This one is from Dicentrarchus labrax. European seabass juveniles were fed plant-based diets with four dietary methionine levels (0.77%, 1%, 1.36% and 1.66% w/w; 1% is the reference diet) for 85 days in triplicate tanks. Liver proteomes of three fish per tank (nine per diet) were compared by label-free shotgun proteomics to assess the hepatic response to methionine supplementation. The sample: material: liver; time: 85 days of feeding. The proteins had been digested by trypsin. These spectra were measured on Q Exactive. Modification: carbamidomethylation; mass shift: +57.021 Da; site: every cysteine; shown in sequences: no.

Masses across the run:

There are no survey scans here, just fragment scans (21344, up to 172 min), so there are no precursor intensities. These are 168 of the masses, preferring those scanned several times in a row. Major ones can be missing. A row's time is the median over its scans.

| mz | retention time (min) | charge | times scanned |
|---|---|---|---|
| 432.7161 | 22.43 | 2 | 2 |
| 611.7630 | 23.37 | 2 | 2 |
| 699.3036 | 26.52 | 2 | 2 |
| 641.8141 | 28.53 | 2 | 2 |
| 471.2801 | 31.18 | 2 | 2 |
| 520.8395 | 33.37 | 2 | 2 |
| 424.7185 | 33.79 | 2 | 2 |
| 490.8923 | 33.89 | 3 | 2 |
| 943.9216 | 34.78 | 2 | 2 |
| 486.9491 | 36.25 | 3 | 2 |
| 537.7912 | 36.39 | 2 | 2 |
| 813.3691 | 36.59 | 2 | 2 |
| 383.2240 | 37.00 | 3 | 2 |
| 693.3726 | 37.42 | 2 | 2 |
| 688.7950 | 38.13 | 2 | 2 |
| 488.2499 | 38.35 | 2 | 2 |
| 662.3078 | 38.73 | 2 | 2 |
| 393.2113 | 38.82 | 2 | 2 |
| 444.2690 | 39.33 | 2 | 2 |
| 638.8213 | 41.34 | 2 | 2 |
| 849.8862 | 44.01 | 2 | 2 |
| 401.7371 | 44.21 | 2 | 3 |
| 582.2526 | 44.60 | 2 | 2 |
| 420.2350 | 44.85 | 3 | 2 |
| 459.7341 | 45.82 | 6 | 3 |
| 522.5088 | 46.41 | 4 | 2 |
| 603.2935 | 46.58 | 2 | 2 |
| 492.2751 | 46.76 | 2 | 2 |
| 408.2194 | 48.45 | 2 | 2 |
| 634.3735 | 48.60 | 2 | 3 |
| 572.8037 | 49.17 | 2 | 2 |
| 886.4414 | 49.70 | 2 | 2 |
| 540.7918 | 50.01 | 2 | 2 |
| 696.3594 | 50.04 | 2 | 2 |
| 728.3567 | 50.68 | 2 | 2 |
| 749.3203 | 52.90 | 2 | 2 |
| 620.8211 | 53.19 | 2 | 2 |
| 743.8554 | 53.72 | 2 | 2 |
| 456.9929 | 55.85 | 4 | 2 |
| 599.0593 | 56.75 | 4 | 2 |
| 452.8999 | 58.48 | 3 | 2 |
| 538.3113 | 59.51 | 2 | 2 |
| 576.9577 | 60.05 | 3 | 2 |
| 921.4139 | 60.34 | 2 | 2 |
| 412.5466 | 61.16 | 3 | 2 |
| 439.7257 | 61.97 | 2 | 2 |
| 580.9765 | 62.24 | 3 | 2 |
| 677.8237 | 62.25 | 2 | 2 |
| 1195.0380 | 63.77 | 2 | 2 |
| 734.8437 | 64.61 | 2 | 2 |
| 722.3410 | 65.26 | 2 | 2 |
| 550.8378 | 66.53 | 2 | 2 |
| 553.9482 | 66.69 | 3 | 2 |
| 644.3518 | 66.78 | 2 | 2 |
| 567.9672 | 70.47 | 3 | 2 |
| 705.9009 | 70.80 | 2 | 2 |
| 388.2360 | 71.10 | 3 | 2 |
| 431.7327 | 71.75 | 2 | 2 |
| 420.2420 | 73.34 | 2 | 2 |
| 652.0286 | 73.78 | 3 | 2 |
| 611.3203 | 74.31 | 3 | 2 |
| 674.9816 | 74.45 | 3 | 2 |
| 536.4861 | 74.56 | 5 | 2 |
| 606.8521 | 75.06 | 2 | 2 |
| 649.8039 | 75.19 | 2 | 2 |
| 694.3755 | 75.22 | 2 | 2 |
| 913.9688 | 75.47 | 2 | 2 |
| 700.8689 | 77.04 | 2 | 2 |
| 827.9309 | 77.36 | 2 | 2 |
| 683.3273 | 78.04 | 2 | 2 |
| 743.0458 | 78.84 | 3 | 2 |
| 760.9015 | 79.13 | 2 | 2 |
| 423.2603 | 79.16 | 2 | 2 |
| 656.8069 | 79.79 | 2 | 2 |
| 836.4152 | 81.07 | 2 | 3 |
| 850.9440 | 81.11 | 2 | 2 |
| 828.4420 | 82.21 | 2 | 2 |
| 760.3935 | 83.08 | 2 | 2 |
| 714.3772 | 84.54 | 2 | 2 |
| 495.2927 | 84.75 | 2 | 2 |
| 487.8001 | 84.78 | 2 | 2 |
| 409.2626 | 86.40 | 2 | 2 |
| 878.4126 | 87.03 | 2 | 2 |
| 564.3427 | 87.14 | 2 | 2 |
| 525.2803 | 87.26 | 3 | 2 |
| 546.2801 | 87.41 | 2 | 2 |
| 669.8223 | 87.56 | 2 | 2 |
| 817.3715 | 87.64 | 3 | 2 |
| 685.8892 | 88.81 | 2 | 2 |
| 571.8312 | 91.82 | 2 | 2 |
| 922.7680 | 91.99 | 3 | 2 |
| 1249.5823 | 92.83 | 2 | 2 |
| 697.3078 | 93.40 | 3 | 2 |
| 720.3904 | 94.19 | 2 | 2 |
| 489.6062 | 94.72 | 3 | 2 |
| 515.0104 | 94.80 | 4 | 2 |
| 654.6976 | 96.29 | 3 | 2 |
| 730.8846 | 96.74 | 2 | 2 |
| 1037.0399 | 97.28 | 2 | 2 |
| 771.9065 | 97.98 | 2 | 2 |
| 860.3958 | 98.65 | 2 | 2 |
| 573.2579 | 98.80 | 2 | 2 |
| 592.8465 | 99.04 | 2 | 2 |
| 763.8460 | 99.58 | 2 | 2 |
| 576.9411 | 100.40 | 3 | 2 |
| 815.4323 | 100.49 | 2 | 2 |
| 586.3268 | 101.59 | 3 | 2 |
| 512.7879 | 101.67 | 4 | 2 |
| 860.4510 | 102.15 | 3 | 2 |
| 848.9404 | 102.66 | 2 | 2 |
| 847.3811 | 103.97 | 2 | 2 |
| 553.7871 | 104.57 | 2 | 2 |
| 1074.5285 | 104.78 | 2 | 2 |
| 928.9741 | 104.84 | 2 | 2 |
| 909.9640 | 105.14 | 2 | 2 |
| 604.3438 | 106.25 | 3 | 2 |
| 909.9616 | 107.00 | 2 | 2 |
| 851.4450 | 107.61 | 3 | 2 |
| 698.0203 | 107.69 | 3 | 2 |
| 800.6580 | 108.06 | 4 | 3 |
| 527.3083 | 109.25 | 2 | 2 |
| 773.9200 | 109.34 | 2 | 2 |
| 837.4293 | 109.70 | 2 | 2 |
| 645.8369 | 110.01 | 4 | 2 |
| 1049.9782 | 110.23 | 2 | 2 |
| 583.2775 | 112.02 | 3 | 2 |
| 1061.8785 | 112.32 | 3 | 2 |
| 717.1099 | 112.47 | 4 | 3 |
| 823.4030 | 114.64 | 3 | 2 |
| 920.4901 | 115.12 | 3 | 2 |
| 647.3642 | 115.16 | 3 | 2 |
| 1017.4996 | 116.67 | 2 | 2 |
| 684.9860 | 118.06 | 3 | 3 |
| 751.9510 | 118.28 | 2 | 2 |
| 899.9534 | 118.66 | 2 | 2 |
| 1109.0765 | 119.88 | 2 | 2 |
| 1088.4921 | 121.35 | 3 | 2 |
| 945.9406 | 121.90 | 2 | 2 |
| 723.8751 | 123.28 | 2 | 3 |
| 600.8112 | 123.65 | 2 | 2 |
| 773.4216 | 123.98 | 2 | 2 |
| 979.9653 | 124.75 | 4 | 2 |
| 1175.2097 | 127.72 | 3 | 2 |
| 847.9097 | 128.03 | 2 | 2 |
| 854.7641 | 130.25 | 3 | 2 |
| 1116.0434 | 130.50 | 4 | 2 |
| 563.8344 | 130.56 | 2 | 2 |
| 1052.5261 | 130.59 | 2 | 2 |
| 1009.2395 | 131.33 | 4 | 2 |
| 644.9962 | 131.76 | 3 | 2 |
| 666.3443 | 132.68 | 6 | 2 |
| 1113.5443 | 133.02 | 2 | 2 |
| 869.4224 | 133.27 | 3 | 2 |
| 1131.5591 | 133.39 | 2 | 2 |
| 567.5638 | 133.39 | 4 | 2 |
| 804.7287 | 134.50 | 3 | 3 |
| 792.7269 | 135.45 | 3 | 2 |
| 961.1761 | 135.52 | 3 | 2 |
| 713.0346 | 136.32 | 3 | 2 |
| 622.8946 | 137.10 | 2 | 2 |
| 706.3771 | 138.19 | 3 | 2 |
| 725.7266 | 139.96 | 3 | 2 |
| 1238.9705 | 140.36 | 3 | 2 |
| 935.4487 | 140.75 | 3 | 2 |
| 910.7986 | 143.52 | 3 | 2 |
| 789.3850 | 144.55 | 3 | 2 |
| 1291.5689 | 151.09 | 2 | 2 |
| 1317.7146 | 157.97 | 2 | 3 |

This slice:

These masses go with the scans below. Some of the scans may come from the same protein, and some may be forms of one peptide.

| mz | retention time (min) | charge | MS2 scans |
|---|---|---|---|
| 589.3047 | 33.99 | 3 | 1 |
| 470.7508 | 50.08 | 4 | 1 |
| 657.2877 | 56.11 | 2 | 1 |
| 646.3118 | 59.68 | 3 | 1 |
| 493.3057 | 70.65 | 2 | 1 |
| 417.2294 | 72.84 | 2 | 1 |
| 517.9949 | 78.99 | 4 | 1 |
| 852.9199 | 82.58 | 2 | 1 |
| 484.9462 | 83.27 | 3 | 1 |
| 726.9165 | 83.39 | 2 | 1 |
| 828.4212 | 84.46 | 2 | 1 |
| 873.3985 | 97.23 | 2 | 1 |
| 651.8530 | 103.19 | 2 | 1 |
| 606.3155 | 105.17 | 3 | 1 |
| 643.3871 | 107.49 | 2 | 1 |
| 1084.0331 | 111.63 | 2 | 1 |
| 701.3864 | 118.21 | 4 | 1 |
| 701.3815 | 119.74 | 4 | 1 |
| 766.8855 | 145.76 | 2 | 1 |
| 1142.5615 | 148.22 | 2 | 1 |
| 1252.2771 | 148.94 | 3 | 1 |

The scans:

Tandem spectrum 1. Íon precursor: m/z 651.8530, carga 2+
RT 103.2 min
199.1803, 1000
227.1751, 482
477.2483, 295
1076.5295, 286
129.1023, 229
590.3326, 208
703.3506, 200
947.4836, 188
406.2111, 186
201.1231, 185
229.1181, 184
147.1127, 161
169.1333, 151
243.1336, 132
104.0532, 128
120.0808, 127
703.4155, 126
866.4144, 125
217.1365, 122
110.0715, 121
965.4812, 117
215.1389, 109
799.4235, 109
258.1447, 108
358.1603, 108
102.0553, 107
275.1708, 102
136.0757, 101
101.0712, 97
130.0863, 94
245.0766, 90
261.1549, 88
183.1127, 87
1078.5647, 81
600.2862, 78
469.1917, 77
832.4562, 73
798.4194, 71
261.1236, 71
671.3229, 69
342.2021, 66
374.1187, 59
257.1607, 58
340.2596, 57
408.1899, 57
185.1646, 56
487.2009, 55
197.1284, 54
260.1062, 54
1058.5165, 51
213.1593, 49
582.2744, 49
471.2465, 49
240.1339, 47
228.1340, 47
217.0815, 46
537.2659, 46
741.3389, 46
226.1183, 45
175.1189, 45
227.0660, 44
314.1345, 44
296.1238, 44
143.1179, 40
Match: LLEDELLAMQK (prob. 0.99)
From: Tropomyosin 4 (TPM4, A0A8P4K731)
What each peak is: 101.0712 [imm(Q)], 102.0553 [imm(E)], 104.0532 [imm(M)], 129.1023 [y1-H2O], 130.0863 [y1-NH3], 147.1127 [y1], 199.1803 [a2], 215.1389 [internal LE-CO], 217.0815 [internal ED-CO], 227.0660 [internal ED-H2O], 227.1751 [b2], 243.1336 [internal LE], 245.0766 [internal ED], 257.1607 [y2-H2O], 258.1447 [y2-NH3], 260.1062 [internal MQ], 275.1708 [y2], 358.1603 [internal LED], 374.1187 [internal EDE], 406.2111 [y3], 471.2465 [b4], 477.2483 [y4], 487.2009 [internal LEDE], 582.2744 [b5-H2O], 590.3326 [y5], 600.2862 [b5], 703.4155 [y6], 832.4562 [y7], 947.4836 [y8], 1058.5165 [y9-H2O], 1076.5295 [y9]

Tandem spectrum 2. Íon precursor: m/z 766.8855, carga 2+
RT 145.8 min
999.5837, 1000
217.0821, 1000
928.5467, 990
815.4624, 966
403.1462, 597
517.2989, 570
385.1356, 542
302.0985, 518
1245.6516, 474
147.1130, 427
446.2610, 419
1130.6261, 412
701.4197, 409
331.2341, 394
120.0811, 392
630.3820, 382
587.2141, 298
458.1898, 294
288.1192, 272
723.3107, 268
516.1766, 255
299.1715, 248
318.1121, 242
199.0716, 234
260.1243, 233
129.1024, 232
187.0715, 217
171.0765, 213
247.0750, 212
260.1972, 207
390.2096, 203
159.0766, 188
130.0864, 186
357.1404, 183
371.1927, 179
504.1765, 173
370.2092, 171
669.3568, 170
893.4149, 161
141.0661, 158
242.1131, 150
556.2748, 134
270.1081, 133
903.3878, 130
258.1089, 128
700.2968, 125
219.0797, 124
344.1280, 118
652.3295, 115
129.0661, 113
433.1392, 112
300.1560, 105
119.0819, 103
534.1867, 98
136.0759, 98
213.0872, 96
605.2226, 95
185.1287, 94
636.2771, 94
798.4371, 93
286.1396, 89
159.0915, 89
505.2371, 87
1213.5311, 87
Match: TN[+0.9840]ADMALNALADALK (prob. 0.98)
From: Alanine--glyoxylate aminotransferase (A0A8C4EA06)
What each peak is: 129.1024 [y1-H2O], 130.0864 [y1-NH3], 147.1130 [y1], 159.0766 [internal N[+0.9840]A-CO], 185.1287 [internal AL], 187.0715 [internal N[+0.9840]A], 199.0716 [b2-H2O], 217.0821 [b2], 219.0797 [internal DM-CO], 247.0750 [internal DM], 258.1089 [internal ADA], 260.1243 [a3], 260.1972 [y2], 270.1081 [b3-H2O], 288.1192 [b3], 299.1715 [internal ALN], 300.1560 [internal LAD], 302.0985 [internal N[+0.9840]AD], 318.1121 [internal ADM], 331.2341 [y3], 370.2092 [internal ALNA], 371.1927 [internal ALAD], 385.1356 [b4-H2O], 403.1462 [b4], 433.1392 [internal N[+0.9840]ADM], 446.2610 [y4], 516.1766 [b5-H2O], 517.2989 [y5], 534.1867 [b5], 587.2141 [b6-H2O], 605.2226 [b6], 630.3820 [y6], 700.2968 [b7-H2O], 701.4197 [y7], 798.4371 [y8-NH3], 815.4624 [y8], 903.3878 [b9], 928.5467 [y9], 999.5837 [y10], 1130.6261 [y11], 1245.6516 [y12]

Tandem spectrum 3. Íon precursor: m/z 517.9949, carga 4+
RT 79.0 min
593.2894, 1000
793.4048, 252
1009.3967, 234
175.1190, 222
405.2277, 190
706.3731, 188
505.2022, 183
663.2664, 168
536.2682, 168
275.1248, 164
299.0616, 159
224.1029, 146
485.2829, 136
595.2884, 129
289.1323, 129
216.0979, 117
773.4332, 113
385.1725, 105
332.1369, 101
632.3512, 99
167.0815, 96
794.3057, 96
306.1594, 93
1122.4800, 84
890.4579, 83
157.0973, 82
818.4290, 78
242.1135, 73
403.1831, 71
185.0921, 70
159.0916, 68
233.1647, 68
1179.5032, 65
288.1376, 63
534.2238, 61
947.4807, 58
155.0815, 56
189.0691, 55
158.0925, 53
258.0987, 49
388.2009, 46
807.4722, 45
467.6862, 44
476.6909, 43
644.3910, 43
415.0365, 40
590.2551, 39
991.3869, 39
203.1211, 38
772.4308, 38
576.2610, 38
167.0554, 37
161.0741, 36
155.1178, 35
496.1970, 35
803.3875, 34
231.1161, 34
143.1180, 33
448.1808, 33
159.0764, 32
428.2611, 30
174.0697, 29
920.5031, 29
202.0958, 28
Match: HHQMEMTGGLGPSIGMVMR (prob. 0.99)
From: Alanine--glyoxylate aminotransferase (A0A8C4EA06)
What each peak is: 155.0815 [internal GP], 157.0973 [internal PS-CO], 158.0925 [y1-NH3], 159.0764 [internal TG], 161.0741 [internal GM-CO], 167.0815 [internal PS-H2O], 175.1190 [y1], 185.0921 [internal PS], 189.0691 [internal GM], 202.0958 [b3^2+], 203.1211 [internal MV-CO], 224.1029 [internal GPS-H2O], 231.1161 [internal MV], 242.1135 [internal GPS], 275.1248 [b2], 288.1376 [internal GMV], 289.1323 [y2-NH3], 306.1594 [y2], 332.1369 [b5^2+], 385.1725 [b3-H2O], 388.2009 [y3-NH3], 403.1831 [b3], 405.2277 [y3], 448.1808 [b7^2+], 467.6862 [b8-H2O^2+], 476.6909 [b8^2+], 496.1970 [b9-H2O^2+], 505.2022 [b9^2+], 534.2238 [b4], 536.2682 [y4], 576.2610 [y5-NH3], 590.2551 [b11^2+], 593.2894 [y5], 663.2664 [b5], 706.3731 [y6], 793.4048 [y7], 794.3057 [b6], 890.4579 [y8], 947.4807 [y9], 991.3869 [b9-H2O], 1009.3967 [b9], 1122.4800 [b10], 1179.5032 [b11]
Looks chimeric with: TNWFGPVGR, charge 2, m/z 517.26; its peaks: 216.0979 [b2], 428.2611 [y4], 485.2829 [y5], 632.3512 [y6], 818.4290 [y7]

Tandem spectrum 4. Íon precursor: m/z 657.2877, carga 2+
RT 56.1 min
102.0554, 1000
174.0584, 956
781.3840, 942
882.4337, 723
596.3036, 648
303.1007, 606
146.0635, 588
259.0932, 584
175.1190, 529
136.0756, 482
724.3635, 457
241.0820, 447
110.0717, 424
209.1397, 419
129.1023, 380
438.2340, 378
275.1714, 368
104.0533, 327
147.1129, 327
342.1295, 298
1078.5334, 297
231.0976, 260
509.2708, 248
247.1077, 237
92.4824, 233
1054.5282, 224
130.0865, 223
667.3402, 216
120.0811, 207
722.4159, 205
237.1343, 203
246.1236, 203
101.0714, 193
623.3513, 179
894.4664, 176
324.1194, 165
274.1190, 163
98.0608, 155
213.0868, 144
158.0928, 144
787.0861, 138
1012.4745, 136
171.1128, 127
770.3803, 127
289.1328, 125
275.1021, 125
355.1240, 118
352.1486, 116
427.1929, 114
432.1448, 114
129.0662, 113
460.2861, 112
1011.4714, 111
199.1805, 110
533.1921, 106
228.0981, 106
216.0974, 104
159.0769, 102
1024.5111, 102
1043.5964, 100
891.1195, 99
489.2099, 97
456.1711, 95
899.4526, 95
Match: [+42.0106]-MEETGGASAYGAK (prob. 0.99)
From: Synaptogyrin 2b (A0A8C4INE0)
What each peak is: 101.0714 [internal GA-CO], 102.0554 [imm(E)], 104.0533 [imm(M)], 129.0662 [internal GA], 129.1023 [y1-H2O], 130.0865 [y1-NH3], 136.0756 [imm(Y)], 146.0635 [a1], 147.1129 [y1], 159.0769 [internal TG], 174.0584 [b1], 213.0868 [internal ET-H2O], 216.0974 [internal TGG], 231.0976 [internal ET], 241.0820 [internal EE-H2O], 259.0932 [internal EE], 275.1714 [y3], 303.1007 [b2], 432.1448 [b3], 438.2340 [y4], 509.2708 [y5], 533.1921 [b4], 596.3036 [y6], 667.3402 [y7], 724.3635 [y8], 781.3840 [y9], 882.4337 [y10], 1011.4714 [y11], 1012.4745 [y11 M+1]

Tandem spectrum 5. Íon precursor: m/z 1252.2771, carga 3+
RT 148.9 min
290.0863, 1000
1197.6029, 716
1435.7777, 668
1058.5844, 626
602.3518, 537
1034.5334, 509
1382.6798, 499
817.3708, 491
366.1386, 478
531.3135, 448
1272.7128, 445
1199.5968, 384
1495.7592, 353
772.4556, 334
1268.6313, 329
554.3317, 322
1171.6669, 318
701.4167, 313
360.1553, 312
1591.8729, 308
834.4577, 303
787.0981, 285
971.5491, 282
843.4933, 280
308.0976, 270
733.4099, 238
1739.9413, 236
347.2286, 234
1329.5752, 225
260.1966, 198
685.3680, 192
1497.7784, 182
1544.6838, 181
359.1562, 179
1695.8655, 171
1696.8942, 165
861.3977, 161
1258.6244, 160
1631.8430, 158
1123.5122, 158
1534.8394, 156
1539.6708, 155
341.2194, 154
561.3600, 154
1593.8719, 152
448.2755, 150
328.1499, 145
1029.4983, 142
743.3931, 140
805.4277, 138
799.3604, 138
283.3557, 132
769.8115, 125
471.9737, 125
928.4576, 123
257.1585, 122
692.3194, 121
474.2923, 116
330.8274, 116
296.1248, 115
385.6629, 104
Match: ATADPFDVSAFNASYSDSGLFGVYTISQAAVAGDVIK (prob. 0.90)
From: Ubiquinol-cytochrome c reductase core protein 2b (uqcrc2b, A0A8C4GX92)
What each peak is: 260.1966 [y2], 359.1562 [b4], 360.1553 [internal DPF], 474.2923 [y4], 531.3135 [y5], 602.3518 [y6], 701.4167 [y7], 772.4556 [y8], 799.3604 [b8-H2O], 817.3708 [b8], 843.4933 [y9], 971.5491 [y10], 1058.5844 [y11], 1171.6669 [y12], 1272.7128 [y13], 1435.7777 [y14], 1534.8394 [y15], 1539.6708 [b15-H2O], 1591.8729 [y16]

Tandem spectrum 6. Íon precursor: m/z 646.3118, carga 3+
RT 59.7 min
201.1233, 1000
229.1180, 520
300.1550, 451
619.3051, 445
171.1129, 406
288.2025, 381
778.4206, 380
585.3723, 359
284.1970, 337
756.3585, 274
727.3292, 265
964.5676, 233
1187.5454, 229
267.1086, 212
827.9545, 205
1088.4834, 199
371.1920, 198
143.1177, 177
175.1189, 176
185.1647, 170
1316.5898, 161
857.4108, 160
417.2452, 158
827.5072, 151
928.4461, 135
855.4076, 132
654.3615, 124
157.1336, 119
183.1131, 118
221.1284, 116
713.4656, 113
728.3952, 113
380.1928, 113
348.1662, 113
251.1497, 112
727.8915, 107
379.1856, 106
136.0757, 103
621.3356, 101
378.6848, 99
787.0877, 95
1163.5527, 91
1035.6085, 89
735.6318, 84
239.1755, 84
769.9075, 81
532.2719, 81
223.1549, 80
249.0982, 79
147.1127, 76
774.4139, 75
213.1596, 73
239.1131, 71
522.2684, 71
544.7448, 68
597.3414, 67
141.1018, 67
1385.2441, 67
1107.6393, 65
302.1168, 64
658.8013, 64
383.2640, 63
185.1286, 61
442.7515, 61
Match: DLAALHEVCATHSDELR (prob. 0.99)
From: Ras GTPase-activating protein 1 (LOC127376648, A0A8C4P136)
What each peak is: 157.1336 [internal LA-CO], 175.1189 [y1], 185.1286 [internal LA], 201.1233 [a2], 223.1549 [internal LH-CO], 229.1180 [b2], 239.1131 [internal TH], 249.0982 [internal HE-H2O], 251.1497 [internal LH], 267.1086 [internal HE], 288.2025 [y2], 300.1550 [b3], 371.1920 [b4], 378.6848 [y6^2+], 380.1928 [internal LHE], 417.2452 [y3], 532.2719 [y4], 544.7448 [y9^2+], 619.3051 [y5], 621.3356 [b6], 658.8013 [y11^2+], 727.3292 [y12^2+], 756.3585 [y6], 857.4108 [y7], 928.4461 [y8], 1088.4834 [y9], 1163.5527 [b11-H2O], 1187.5454 [y10], 1316.5898 [y11]

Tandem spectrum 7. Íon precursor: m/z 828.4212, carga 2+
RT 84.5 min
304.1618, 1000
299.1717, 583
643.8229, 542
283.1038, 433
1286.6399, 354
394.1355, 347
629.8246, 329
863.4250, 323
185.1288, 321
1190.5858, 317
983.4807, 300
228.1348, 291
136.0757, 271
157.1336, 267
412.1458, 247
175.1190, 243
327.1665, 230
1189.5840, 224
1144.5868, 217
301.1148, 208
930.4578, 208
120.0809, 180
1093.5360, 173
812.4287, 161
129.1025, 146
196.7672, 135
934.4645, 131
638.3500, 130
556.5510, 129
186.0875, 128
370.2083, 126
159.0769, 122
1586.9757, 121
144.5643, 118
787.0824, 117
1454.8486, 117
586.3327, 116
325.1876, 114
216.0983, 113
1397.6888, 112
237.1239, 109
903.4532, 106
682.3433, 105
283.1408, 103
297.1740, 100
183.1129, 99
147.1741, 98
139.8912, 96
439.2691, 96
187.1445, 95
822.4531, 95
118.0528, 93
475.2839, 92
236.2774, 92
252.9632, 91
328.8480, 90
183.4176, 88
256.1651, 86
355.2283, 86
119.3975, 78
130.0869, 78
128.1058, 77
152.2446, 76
Match: ALNAPPGTAPISFN[+0.9840]ER (prob. 0.99)
From: Alanine--glyoxylate aminotransferase (A0A8C4EA06)
What each peak is: 120.0809 [imm(F)], 157.1336 [a2], 175.1190 [y1], 185.1288 [b2], 283.1408 [internal NAP], 299.1717 [b3], 304.1618 [y2], 327.1665 [internal PGTA], 370.2083 [b4], 643.8229 [y12^2+], 863.4250 [y7], 934.4645 [y8], 1189.5840 [y11], 1190.5858 [y11 M+1], 1286.6399 [y12]

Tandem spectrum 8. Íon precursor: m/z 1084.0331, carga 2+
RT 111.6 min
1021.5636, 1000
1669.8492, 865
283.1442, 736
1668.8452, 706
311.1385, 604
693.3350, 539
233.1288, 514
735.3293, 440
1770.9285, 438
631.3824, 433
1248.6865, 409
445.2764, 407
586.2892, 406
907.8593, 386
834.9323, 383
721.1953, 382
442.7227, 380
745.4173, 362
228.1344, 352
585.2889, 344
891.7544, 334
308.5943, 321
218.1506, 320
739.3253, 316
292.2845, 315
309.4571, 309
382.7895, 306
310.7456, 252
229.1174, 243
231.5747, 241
Match: YFTSPYCNIYLNSVQVAK (prob. 0.90)
From: Ras GTPase-activating protein 1 (LOC127376648, A0A8C4P136)
What each peak is: 218.1506 [y2], 228.1344 [internal NI], 283.1442 [a2], 311.1385 [b2], 445.2764 [y4], 631.3824 [y6], 745.4173 [y7], 834.9323 [y14^2+], 1021.5636 [y9], 1248.6865 [y11], 1668.8452 [y14], 1669.8492 [y14 M+1]

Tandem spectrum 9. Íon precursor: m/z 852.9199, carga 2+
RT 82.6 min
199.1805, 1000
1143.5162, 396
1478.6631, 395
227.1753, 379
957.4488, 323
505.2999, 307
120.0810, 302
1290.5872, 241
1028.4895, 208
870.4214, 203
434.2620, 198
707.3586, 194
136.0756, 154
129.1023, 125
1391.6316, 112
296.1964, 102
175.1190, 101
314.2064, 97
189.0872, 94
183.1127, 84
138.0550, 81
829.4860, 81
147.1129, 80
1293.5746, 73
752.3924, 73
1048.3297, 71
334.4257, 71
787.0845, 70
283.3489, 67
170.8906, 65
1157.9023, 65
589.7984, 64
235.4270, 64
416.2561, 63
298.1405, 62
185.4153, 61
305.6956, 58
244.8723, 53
Match: IISTFDASYSDASLSK (prob. 0.99)
From: Ig-like domain-containing protein (A0A8C4IYC4)
What each peak is: 120.0810 [imm(F)], 129.1023 [y1-H2O], 136.0756 [imm(Y)], 147.1129 [y1], 189.0872 [internal ST], 199.1805 [a2], 227.1753 [b2], 296.1964 [b3-H2O], 314.2064 [b3], 434.2620 [y4], 505.2999 [y5], 707.3586 [y7], 870.4214 [y8], 957.4488 [y9], 1028.4895 [y10], 1143.5162 [y11], 1290.5872 [y12], 1391.6316 [y13], 1478.6631 [y14]

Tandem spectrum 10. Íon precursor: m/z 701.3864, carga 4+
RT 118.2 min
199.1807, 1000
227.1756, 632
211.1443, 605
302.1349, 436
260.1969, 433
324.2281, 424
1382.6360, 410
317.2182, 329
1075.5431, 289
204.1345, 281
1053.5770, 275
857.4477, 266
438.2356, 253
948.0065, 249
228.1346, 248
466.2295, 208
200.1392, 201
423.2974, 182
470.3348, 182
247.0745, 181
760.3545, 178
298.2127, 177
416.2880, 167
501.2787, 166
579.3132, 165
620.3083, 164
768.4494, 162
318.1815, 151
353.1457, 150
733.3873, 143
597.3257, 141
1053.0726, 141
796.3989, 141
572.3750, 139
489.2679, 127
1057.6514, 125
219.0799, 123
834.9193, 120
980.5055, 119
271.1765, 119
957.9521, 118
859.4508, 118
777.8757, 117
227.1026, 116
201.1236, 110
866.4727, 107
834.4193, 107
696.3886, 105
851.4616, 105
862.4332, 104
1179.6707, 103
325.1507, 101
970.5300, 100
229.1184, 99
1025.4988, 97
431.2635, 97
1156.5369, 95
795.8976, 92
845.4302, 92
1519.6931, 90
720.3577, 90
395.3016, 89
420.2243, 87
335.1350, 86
Match: ILAVGAKPIIGHLHPEMYEIMNDIK (prob. 0.90)
From: Alanine--glyoxylate aminotransferase (A0A8C4EA06)
What each peak is: 199.1807 [a2], 227.1756 [b2], 228.1346 [internal AVG], 260.1969 [y2], 298.2127 [b3], 324.2281 [internal PII], 489.2679 [y4], 620.3083 [y5], 733.3873 [y6], 760.3545 [y12^2+], 859.4508 [y23^3+], 862.4332 [y7], 1025.4988 [y8], 1075.5431 [y18^2+], 1156.5369 [y9], 1382.6360 [y11], 1519.6931 [y12]
Looks chimeric with: SVDMLSDMLQEHDEPILK, charge 3, m/z 700.67; its peaks: 302.1349 [b3], 470.3348 [y4], 851.4616 [y7], 980.5055 [y8]

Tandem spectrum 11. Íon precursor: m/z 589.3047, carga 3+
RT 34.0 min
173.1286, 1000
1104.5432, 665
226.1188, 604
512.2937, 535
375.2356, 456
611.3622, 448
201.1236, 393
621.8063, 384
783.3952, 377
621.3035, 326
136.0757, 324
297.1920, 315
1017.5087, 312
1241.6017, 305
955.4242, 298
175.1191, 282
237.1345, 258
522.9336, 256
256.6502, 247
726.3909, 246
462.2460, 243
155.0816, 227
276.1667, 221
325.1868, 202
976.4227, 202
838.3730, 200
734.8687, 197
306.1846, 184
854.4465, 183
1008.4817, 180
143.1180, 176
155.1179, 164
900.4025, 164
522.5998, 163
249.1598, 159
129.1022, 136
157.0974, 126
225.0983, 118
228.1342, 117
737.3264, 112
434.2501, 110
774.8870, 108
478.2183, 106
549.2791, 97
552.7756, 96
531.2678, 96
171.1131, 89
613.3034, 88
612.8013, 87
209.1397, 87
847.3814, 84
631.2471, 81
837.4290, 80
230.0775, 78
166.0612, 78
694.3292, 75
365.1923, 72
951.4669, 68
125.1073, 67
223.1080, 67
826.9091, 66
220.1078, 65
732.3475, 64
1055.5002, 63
Match: LSPGAVHSYQDVHVTR (prob. 0.99)
From: Ubiquinol-cytochrome c reductase core protein 2b (uqcrc2b, A0A8C4GX92)
What each peak is: 136.0757 [imm(Y)], 143.1180 [internal AV-CO], 155.0816 [internal PG], 171.1131 [internal AV], 173.1286 [a2], 175.1191 [y1], 201.1236 [b2], 209.1397 [internal VH-CO], 225.0983 [internal HS], 226.1188 [internal PGA], 228.1342 [internal GAV], 237.1345 [internal VH], 256.6502 [y4^2+], 276.1667 [y2], 306.1846 [y5^2+], 325.1868 [internal PGAV], 365.1923 [internal GAVH], 375.2356 [y3], 462.2460 [internal PGAVH], 512.2937 [y4], 522.5998 [y14^3+], 522.9336 [y14^3+ M+1], 549.2791 [internal PGAVHS], 552.7756 [y9^2+], 611.3622 [y5], 621.3035 [y10^2+], 621.8063 [y10^2+ M+1], 726.3909 [y6], 734.8687 [y13^2+], 774.8870 [y14-NH3^2+], 783.3952 [y14^2+], 826.9091 [y15^2+], 837.4290 [y7-NH3], 854.4465 [y7], 1017.5087 [y8], 1104.5432 [y9], 1241.6017 [y10]

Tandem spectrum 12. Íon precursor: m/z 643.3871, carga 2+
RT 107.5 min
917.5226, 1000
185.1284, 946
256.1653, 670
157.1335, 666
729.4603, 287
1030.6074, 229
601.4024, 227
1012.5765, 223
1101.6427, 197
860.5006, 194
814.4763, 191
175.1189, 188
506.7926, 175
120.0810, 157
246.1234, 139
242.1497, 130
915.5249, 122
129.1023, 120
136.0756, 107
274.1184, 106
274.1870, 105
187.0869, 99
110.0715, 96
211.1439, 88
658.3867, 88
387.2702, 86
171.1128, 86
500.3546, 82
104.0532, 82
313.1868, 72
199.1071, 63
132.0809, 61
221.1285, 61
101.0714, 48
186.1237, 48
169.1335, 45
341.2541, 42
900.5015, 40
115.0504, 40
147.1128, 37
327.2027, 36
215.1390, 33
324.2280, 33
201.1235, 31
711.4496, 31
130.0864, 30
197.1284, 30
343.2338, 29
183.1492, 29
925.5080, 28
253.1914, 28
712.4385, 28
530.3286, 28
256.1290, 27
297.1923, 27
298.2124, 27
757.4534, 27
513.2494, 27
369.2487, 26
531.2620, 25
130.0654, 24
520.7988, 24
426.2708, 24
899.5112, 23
Match: ALALGMQTLIVR (prob. 0.99)
From: Solute carrier organic anion transporter family member (LOC127358620, A0A8C4DNH0)
What each peak is: 101.0714 [imm(Q)], 104.0532 [imm(M)], 157.1335 [a2], 171.1128 [internal LG], 175.1189 [y1], 185.1284 [b2], 197.1284 [internal TL-H2O], 215.1390 [internal TL], 242.1497 [internal ALG], 256.1653 [b3], 274.1870 [y2], 298.2124 [internal LAL], 341.2541 [a4], 369.2487 [b4], 387.2702 [y3], 426.2708 [b5], 500.3546 [y4], 601.4024 [y5], 711.4496 [y6-H2O], 712.4385 [y6-NH3], 729.4603 [y6], 860.5006 [y7], 900.5015 [y8-NH3], 917.5226 [y8], 1012.5765 [b10], 1030.6074 [y9], 1101.6427 [y10]

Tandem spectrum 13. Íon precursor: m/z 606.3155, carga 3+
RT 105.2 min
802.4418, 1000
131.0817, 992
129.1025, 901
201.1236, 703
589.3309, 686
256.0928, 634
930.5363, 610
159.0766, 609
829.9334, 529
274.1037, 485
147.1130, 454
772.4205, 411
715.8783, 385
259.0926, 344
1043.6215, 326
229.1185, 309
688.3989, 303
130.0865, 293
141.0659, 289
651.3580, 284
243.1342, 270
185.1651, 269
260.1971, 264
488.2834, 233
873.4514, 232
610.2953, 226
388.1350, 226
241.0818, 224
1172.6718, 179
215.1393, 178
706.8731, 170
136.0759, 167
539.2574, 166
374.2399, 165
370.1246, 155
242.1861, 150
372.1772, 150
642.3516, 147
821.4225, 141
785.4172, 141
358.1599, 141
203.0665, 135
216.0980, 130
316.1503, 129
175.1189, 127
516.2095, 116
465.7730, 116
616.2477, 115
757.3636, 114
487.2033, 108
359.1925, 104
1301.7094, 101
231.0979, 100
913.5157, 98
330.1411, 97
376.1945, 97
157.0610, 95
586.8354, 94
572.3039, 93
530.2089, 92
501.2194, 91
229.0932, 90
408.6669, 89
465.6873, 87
Match: ASDLEEELKNVTNNLK (prob. 0.99)
From: a variant or close relative of Tropomyosin 4 (TPM4, A0A8P4K731)
What each peak is: 129.1025 [y1-H2O], 130.0865 [y1-NH3], 131.0817 [a2], 141.0659 [b2-H2O], 147.1130 [y1], 159.0766 [b2], 201.1236 [internal VT], 203.0665 [internal SD], 215.1393 [internal LE-CO], 216.0980 [internal TN], 229.0932 [internal NN], 229.1185 [internal DL], 231.0979 [internal EE-CO], 241.0818 [internal EE-H2O], 242.1861 [y2-H2O], 243.1342 [internal LE], 256.0928 [b3-H2O], 259.0926 [internal EE], 260.1971 [y2], 274.1037 [b3], 316.1503 [internal SDL], 330.1411 [internal TNN], 358.1599 [internal DLE], 370.1246 [internal EEE-H2O], 372.1772 [internal LEE], 374.2399 [y3], 388.1350 [internal EEE], 465.7730 [y8^2+], 487.2033 [internal DLEE], 488.2834 [y4], 501.2194 [internal LEEE], 572.3039 [y5-NH3], 586.8354 [y10^2+], 589.3309 [y5], 642.3516 [y11-H2O^2+], 651.3580 [y11^2+], 688.3989 [y6], 706.8731 [y12-H2O^2+], 715.8783 [y12^2+], 772.4205 [y13^2+], 785.4172 [y7-NH3], 802.4418 [y7], 821.4225 [y14-NH3^2+], 829.9334 [y14^2+], 873.4514 [y15^2+], 913.5157 [y8-NH3], 930.5363 [y8], 1043.6215 [y9], 1172.6718 [y10], 1301.7094 [y11]

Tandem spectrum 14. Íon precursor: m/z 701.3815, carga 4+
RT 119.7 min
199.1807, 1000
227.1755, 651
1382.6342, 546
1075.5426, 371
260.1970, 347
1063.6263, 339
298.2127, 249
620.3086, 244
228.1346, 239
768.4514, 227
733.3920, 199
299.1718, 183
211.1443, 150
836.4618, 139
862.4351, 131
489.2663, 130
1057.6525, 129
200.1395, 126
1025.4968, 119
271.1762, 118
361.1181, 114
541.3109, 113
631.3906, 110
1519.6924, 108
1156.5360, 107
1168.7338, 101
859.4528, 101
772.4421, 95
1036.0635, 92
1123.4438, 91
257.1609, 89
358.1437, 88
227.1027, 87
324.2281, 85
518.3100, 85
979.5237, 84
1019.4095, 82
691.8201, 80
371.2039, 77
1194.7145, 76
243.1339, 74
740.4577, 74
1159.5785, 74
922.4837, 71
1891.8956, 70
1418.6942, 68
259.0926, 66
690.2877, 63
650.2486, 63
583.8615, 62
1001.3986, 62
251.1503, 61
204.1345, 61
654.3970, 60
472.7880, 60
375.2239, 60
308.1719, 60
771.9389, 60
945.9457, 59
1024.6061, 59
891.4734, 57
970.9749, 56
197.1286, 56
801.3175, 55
Same precursor as scan 10, but 2 min later. The peaks in common include that scan's y6, y7, y8, y9, y11, y12, y18^2+ and y23^3+.
Match: ILAVGAKPIIGHLHPEMYEIMNDIK (prob. 0.99)
From: Alanine--glyoxylate aminotransferase (A0A8C4EA06)
What each peak is: 199.1807 [a2], 200.1395 [internal AK], 211.1443 [internal PI], 227.1027 [internal PE], 227.1755 [b2], 228.1346 [internal AVG], 243.1339 [internal EI], 251.1503 [internal HL], 257.1609 [internal GAK], 260.1970 [y2], 298.2127 [b3], 299.1718 [internal AVGA], 308.1719 [internal IGH], 324.2281 [internal PII], 358.1437 [internal PEM], 361.1181 [internal MND], 375.2239 [y3], 489.2663 [y4], 518.3100 [internal PIIGH], 620.3086 [y5], 631.3906 [internal PIIGHL], 650.2486 [internal PEMYE], 691.8201 [y11^2+], 733.3920 [y6], 859.4528 [y23^3+], 862.4351 [y7], 1025.4968 [y8], 1075.5426 [y18^2+], 1156.5360 [y9], 1382.6342 [y11], 1519.6924 [y12]

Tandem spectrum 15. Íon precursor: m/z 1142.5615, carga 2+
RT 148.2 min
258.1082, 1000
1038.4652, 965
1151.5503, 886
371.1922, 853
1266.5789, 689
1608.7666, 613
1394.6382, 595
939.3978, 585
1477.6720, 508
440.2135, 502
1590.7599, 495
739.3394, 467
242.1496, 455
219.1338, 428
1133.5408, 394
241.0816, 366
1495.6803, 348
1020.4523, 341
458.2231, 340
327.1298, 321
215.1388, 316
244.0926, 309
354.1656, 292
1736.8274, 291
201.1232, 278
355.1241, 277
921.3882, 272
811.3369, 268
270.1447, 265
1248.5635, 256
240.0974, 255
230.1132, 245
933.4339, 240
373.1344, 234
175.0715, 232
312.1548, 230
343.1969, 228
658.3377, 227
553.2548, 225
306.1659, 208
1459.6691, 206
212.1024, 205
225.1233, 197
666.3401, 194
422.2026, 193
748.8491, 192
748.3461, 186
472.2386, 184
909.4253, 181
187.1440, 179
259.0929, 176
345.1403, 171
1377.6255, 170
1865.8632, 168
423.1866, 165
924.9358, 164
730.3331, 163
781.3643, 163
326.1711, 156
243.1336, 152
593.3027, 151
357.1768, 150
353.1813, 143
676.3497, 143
Match: EENLGMHQVLDQTLQELSSL (prob. 0.99)
From: Tropomyosin 4 (TPM4, A0A8P4K731)
What each peak is: 175.0715 [internal SS], 187.1440 [internal TL-CO], 201.1232 [y2-H2O], 212.1024 [internal QT-H2O], 215.1388 [internal TL], 219.1338 [y2], 225.1233 [internal EL-H2O], 230.1132 [internal QT], 240.0974 [internal QE-H2O], 241.0816 [b2-H2O], 242.1496 [internal LQ], 243.1336 [internal EL], 244.0926 [internal EN], 258.1082 [internal QE], 259.0929 [b2], 306.1659 [y3], 343.1969 [internal QTL], 345.1403 [a3], 353.1813 [internal LQE-H2O], 355.1241 [b3-H2O], 357.1768 [internal ENL], 371.1922 [internal LQE], 373.1344 [b3], 458.2231 [internal LDQT], 472.2386 [internal TLQE], 658.3377 [y6-H2O], 676.3497 [y6], 739.3394 [b13-H2O^2+], 748.3461 [b13^2+], 748.8491 [b13^2+ M+1], 811.3369 [b7], 921.3882 [b8-H2O], 933.4339 [b16^2+], 939.3978 [b8], 1020.4523 [b9-H2O], 1038.4652 [b9], 1151.5503 [b10], 1248.5635 [b11-H2O], 1266.5789 [b11], 1394.6382 [b12], 1477.6720 [b13-H2O], 1495.6803 [b13], 1590.7599 [b14-H2O], 1608.7666 [b14], 1736.8274 [b15], 1865.8632 [b16]

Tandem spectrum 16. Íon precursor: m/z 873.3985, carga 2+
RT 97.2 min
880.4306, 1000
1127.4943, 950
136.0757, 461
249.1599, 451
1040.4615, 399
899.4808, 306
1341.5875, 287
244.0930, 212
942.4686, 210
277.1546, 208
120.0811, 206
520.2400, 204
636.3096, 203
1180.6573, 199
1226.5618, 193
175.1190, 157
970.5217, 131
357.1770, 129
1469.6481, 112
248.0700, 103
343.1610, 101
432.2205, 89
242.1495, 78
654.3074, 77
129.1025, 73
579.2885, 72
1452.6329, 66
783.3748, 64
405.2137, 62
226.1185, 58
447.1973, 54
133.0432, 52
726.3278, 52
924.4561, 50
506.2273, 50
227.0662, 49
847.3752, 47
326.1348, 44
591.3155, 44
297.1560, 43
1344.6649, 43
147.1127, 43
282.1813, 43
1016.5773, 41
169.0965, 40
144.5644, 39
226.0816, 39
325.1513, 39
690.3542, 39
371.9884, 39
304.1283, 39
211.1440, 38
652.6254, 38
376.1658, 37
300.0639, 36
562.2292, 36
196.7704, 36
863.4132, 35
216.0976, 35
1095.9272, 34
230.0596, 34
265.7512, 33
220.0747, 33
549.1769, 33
Match: YLQDVSCPFGFQER (prob. 0.99)
From: RNA transcription, translation and transport factor protein (rtraf, A0A8P4KFZ1)
What each peak is: 120.0811 [imm(F)], 133.0432 [imm(C(cam))], 136.0757 [imm(Y)], 175.1190 [y1], 216.0976 [internal QD-CO], 220.0747 [internal SC-CO], 230.0596 [internal SC-H2O], 242.1495 [internal LQ], 244.0930 [internal QD], 248.0700 [internal SC], 249.1599 [a2], 277.1546 [b2], 343.1610 [internal QDV], 357.1770 [internal LQD], 405.2137 [b3], 432.2205 [y3], 520.2400 [b4], 579.2885 [y4], 636.3096 [y5], 726.3278 [y12-H2O^2+], 783.3748 [y6], 880.4306 [y7], 1040.4615 [y8], 1127.4943 [y9], 1226.5618 [y10], 1341.5875 [y11], 1452.6329 [y12-NH3], 1469.6481 [y12]

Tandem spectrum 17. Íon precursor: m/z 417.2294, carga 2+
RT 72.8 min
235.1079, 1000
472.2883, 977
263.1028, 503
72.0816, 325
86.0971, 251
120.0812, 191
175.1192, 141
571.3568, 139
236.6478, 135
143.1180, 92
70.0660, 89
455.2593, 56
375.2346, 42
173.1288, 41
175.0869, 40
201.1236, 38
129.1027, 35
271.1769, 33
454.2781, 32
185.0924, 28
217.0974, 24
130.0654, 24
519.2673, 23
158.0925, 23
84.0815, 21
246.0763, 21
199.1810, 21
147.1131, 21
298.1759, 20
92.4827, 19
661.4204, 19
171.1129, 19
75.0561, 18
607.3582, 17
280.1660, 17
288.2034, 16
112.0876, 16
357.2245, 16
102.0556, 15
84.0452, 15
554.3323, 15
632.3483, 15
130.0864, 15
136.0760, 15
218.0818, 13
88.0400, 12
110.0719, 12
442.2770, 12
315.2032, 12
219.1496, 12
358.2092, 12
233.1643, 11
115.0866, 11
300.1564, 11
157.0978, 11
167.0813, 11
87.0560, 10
Match: DFVPSLR (prob. 0.99)
From: Solute carrier organic anion transporter family member (LOC127358620, A0A8C4DNH0)
What each peak is: 70.0660 [imm(P)], 72.0816 [imm(V)], 86.0971 [imm(L/I)], 88.0400 [a1], 112.0876 [imm(R-NH3)], 120.0812 [imm(F)], 157.0978 [internal PS-CO], 158.0925 [y1-NH3], 167.0813 [internal PS-H2O], 173.1288 [internal SL-CO], 175.1192 [y1], 185.0924 [internal PS], 201.1236 [internal SL], 235.1079 [a2], 236.6478 [y4^2+], 263.1028 [b2], 271.1769 [y2-NH3], 280.1660 [internal PSL-H2O], 288.2034 [y2], 298.1759 [internal PSL], 357.2245 [y3-H2O], 358.2092 [y3-NH3], 375.2346 [y3], 454.2781 [y4-H2O], 455.2593 [y4-NH3], 472.2883 [y4], 554.3323 [y5-NH3], 571.3568 [y5]

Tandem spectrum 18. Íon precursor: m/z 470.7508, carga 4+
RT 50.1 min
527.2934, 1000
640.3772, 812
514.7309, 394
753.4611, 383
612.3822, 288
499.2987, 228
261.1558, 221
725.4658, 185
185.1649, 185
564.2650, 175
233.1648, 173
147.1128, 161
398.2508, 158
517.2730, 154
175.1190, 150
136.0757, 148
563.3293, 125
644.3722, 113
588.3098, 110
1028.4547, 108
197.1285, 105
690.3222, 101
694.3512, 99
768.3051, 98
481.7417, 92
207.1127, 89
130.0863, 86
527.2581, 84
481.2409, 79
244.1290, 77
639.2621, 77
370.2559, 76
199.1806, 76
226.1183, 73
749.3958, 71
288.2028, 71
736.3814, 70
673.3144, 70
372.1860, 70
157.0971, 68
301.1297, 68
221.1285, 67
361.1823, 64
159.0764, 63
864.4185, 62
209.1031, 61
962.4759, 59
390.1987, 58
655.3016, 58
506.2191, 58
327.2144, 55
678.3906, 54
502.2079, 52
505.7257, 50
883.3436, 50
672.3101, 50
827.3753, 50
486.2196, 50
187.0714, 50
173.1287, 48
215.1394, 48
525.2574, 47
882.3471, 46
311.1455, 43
Match: RGLAELLVGGSHYHENK (prob. 0.99)
From: VWFA domain-containing protein (col6a1, A0A8P4GLQ6)
What each peak is: 130.0863 [y1-NH3], 136.0757 [imm(Y)], 147.1128 [y1], 157.0971 [internal VG], 244.1290 [y2-NH3], 261.1558 [y2], 301.1297 [internal HY], 327.2144 [b3], 370.2559 [a4], 372.1860 [y3-H2O], 390.1987 [y3], 398.2508 [b4], 486.2196 [y8^2+], 499.2987 [a5], 505.7257 [y9-H2O^2+], 506.2191 [y9-NH3^2+], 514.7309 [y9^2+], 527.2581 [y4], 527.2934 [b5], 564.2650 [y10^2+], 612.3822 [a6], 640.3772 [b6], 672.3101 [y5-H2O], 690.3222 [y5], 725.4658 [a7], 753.4611 [b7], 827.3753 [y6], 1028.4547 [y9]

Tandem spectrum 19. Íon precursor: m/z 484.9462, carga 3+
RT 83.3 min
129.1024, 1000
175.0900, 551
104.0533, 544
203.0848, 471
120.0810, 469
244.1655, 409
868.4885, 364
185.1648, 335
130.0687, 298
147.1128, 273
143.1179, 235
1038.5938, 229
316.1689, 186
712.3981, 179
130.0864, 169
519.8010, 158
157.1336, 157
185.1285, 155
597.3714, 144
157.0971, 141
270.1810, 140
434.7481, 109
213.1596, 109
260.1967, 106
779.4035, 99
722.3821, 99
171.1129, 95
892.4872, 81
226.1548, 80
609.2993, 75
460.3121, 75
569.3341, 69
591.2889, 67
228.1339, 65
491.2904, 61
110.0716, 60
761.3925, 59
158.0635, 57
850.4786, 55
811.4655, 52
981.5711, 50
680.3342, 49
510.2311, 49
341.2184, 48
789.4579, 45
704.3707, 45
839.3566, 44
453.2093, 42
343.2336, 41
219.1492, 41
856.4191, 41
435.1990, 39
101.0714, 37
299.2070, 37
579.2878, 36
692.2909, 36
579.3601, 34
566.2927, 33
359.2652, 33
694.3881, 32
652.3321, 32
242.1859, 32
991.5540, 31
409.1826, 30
Match: MALVGLGVDHTVLK (prob. 0.99)
From: Ubiquinol-cytochrome c reductase core protein 2b (uqcrc2b, A0A8C4GX92)
What each peak is: 104.0533 [imm(M)], 110.0716 [imm(H)], 129.1024 [y1-H2O], 130.0864 [y1-NH3], 143.1179 [internal GL-CO], 147.1128 [y1], 157.0971 [internal VG], 157.1336 [internal AL-CO], 171.1129 [internal GL], 175.0900 [a2], 185.1285 [internal AL], 185.1648 [internal LV-CO], 203.0848 [b2], 213.1596 [internal LV], 228.1339 [internal GLG], 242.1859 [y2-H2O], 260.1967 [y2], 270.1810 [internal LVG], 316.1689 [b3], 341.2184 [internal ALVG], 359.2652 [y3], 409.1826 [internal GVDH], 434.7481 [y8^2+], 453.2093 [internal VDHT], 460.3121 [y4], 491.2904 [y9^2+], 519.8010 [y10^2+], 569.3341 [y11^2+], 579.3601 [y5-H2O], 597.3714 [y5], 694.3881 [y6-H2O], 712.3981 [y6], 811.4655 [y7], 850.4786 [y8-H2O], 868.4885 [y8], 981.5711 [y9], 1038.5938 [y10]

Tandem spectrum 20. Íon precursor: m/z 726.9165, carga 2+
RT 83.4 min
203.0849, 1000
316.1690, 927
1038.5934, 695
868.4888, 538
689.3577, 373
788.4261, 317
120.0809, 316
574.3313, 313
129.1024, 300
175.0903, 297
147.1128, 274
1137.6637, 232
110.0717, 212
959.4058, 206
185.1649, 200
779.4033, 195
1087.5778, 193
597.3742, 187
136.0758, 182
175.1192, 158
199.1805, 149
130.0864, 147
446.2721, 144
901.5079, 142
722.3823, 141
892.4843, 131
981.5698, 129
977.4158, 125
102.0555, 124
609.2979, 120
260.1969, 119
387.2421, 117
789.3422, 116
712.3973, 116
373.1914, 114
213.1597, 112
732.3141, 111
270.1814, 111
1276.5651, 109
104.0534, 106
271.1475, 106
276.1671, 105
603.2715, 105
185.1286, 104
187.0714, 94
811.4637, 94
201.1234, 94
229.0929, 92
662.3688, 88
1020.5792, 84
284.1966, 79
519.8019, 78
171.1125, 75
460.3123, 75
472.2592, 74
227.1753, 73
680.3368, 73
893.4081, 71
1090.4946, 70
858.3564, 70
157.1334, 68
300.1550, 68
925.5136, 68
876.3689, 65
The same neutral mass as scan 19, at another charge and at about the same time. Shared peaks include scan 19's y4, y5, y6, y7, y8, y9, y10 and y10^2+.
Match: MALVGLGVDHTVLK (prob. 0.99)
From: Ubiquinol-cytochrome c reductase core protein 2b (uqcrc2b, A0A8C4GX92)
What each peak is: 104.0534 [imm(M)], 110.0717 [imm(H)], 129.1024 [y1-H2O], 130.0864 [y1-NH3], 147.1128 [y1], 157.1334 [internal AL-CO], 171.1125 [internal GL], 175.0903 [a2], 185.1286 [internal AL], 185.1649 [internal LV-CO], 201.1234 [internal TV], 203.0849 [b2], 213.1597 [internal LV], 260.1969 [y2], 270.1814 [internal LVG], 284.1966 [internal ALV], 316.1690 [b3], 460.3123 [y4], 472.2592 [b5], 519.8019 [y10^2+], 597.3742 [y5], 712.3973 [y6], 811.4637 [y7], 868.4888 [y8], 981.5698 [y9], 1020.5792 [y10-H2O], 1038.5934 [y10], 1137.6637 [y11]

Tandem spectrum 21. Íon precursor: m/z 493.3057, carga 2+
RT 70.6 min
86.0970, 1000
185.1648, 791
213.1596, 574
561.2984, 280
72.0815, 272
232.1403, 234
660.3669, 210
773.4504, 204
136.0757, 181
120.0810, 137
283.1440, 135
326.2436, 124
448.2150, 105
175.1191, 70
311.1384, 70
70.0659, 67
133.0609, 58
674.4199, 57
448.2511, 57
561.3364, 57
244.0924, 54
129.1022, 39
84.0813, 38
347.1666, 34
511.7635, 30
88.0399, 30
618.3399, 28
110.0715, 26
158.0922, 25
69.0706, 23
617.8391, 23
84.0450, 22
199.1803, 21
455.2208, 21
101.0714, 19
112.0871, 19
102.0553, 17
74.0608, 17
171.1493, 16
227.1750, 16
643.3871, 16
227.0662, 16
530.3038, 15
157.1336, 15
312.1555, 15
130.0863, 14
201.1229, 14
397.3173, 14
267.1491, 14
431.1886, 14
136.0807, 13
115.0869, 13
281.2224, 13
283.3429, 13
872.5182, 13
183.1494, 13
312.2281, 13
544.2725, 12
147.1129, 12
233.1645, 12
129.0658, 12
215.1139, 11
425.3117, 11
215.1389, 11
Match: IVIVLTDGR (prob. 0.99)
From: VWFA domain-containing protein (col6a1, A0A8P4GLQ6)
What each peak is: 72.0815 [imm(V)], 74.0608 [imm(T)], 86.0970 [imm(L/I)], 88.0399 [imm(D)], 112.0871 [imm(R-NH3)], 158.0922 [y1-NH3], 175.1191 [y1], 185.1648 [a2], 213.1596 [b2], 215.1139 [y2-NH3], 215.1389 [internal LT], 232.1403 [y2], 312.2281 [internal VIV], 326.2436 [b3], 347.1666 [y3], 397.3173 [a4], 425.3117 [b4], 431.1886 [y4-NH3], 448.2150 [y4], 544.2725 [y5-NH3], 561.2984 [y5], 660.3669 [y6], 773.4504 [y7], 872.5182 [y8]

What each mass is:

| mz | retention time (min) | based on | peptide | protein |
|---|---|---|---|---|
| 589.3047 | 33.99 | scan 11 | LSPGAVHSYQDVHVTR | uqcrc2b |
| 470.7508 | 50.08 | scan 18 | RGLAELLVGGSHYHENK | col6a1 |
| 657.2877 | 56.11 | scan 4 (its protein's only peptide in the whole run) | [+42.0106]-MEETGGASAYGAK | Synaptogyrin 2b (A0A8C4INE0) (rests on one peptide) |
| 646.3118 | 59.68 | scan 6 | DLAALHEVCATHSDELR | Ras GTPase-activating protein 1 (A0A8C4P136) |
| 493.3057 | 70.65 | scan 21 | IVIVLTDGR | col6a1 |
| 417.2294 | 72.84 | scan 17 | DFVPSLR | Solute carrier organic anion transporter family member (A0A8C4DNH0) |
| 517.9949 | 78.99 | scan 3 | HHQMEMTGGLGPSIGMVMR | Alanine--glyoxylate aminotransferase (A0A8C4EA06) |
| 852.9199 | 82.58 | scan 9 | IISTFDASYSDASLSK | Ig-like domain-containing protein (A0A8C4IYC4) |
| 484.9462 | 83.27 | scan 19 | MALVGLGVDHTVLK | uqcrc2b |
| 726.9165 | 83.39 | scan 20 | MALVGLGVDHTVLK | uqcrc2b |
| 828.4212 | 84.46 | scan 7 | ALNAPPGTAPISFN[+0.9840]ER | Alanine--glyoxylate aminotransferase (A0A8C4EA06) |
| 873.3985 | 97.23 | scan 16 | YLQDVSCPFGFQER | rtraf |
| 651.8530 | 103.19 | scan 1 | LLEDELLAMQK | TPM4 |
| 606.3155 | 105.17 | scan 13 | ASDLEEELKNVTNNLK | a variant or close relative of TPM4 |
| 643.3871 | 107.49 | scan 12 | ALALGMQTLIVR | Solute carrier organic anion transporter family member (A0A8C4DNH0) |
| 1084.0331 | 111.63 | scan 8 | YFTSPYCNIYLNSVQVAK | Ras GTPase-activating protein 1 (A0A8C4P136) |
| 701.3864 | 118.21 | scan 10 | ILAVGAKPIIGHLHPEMYEIMNDIK | Alanine--glyoxylate aminotransferase (A0A8C4EA06) |
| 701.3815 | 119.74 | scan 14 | ILAVGAKPIIGHLHPEMYEIMNDIK | Alanine--glyoxylate aminotransferase (A0A8C4EA06) |
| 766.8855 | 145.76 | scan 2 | TN[+0.9840]ADMALNALADALK | Alanine--glyoxylate aminotransferase (A0A8C4EA06) |
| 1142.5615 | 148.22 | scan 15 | EENLGMHQVLDQTLQELSSL | TPM4 |
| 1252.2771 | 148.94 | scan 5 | ATADPFDVSAFNASYSDSGLFGVYTISQAAVAGDVIK | uqcrc2b |

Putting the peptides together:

- Scans 1, 13 and 15: 3 peptides of Tropomyosin 4 (TPM4, A0A8P4K731) or of its close relatives.
- Scans 2, 3, 7, 10 and 14: 4 peptides of Alanine--glyoxylate aminotransferase (A0A8C4EA06). These scans cover residues 74-98, 247-262, 380-398 and 409-423 of its 430 residues.
- Scans 5, 11, 19 and 20: 3 peptides of Ubiquinol-cytochrome c reductase core protein 2b (uqcrc2b, A0A8C4GX92). These scans cover residues 33-48, 224-237 and 322-358 of its 459 residues.
- Scans 6 and 8: 2 peptides of Ras GTPase-activating protein 1 (LOC127376648, A0A8C4P136). These scans cover residues 612-629 and 996-1012 of its 1064 residues.
- Scans 12 and 17: 2 peptides of Solute carrier organic anion transporter family member (LOC127358620, A0A8C4DNH0). These scans cover residues 348-354 and 593-604 of its 716 residues.
- Scans 18 and 21: 2 peptides of VWFA domain-containing protein (col6a1, A0A8P4GLQ6). These scans cover residues 131-147 and 714-722 of its 1009 residues.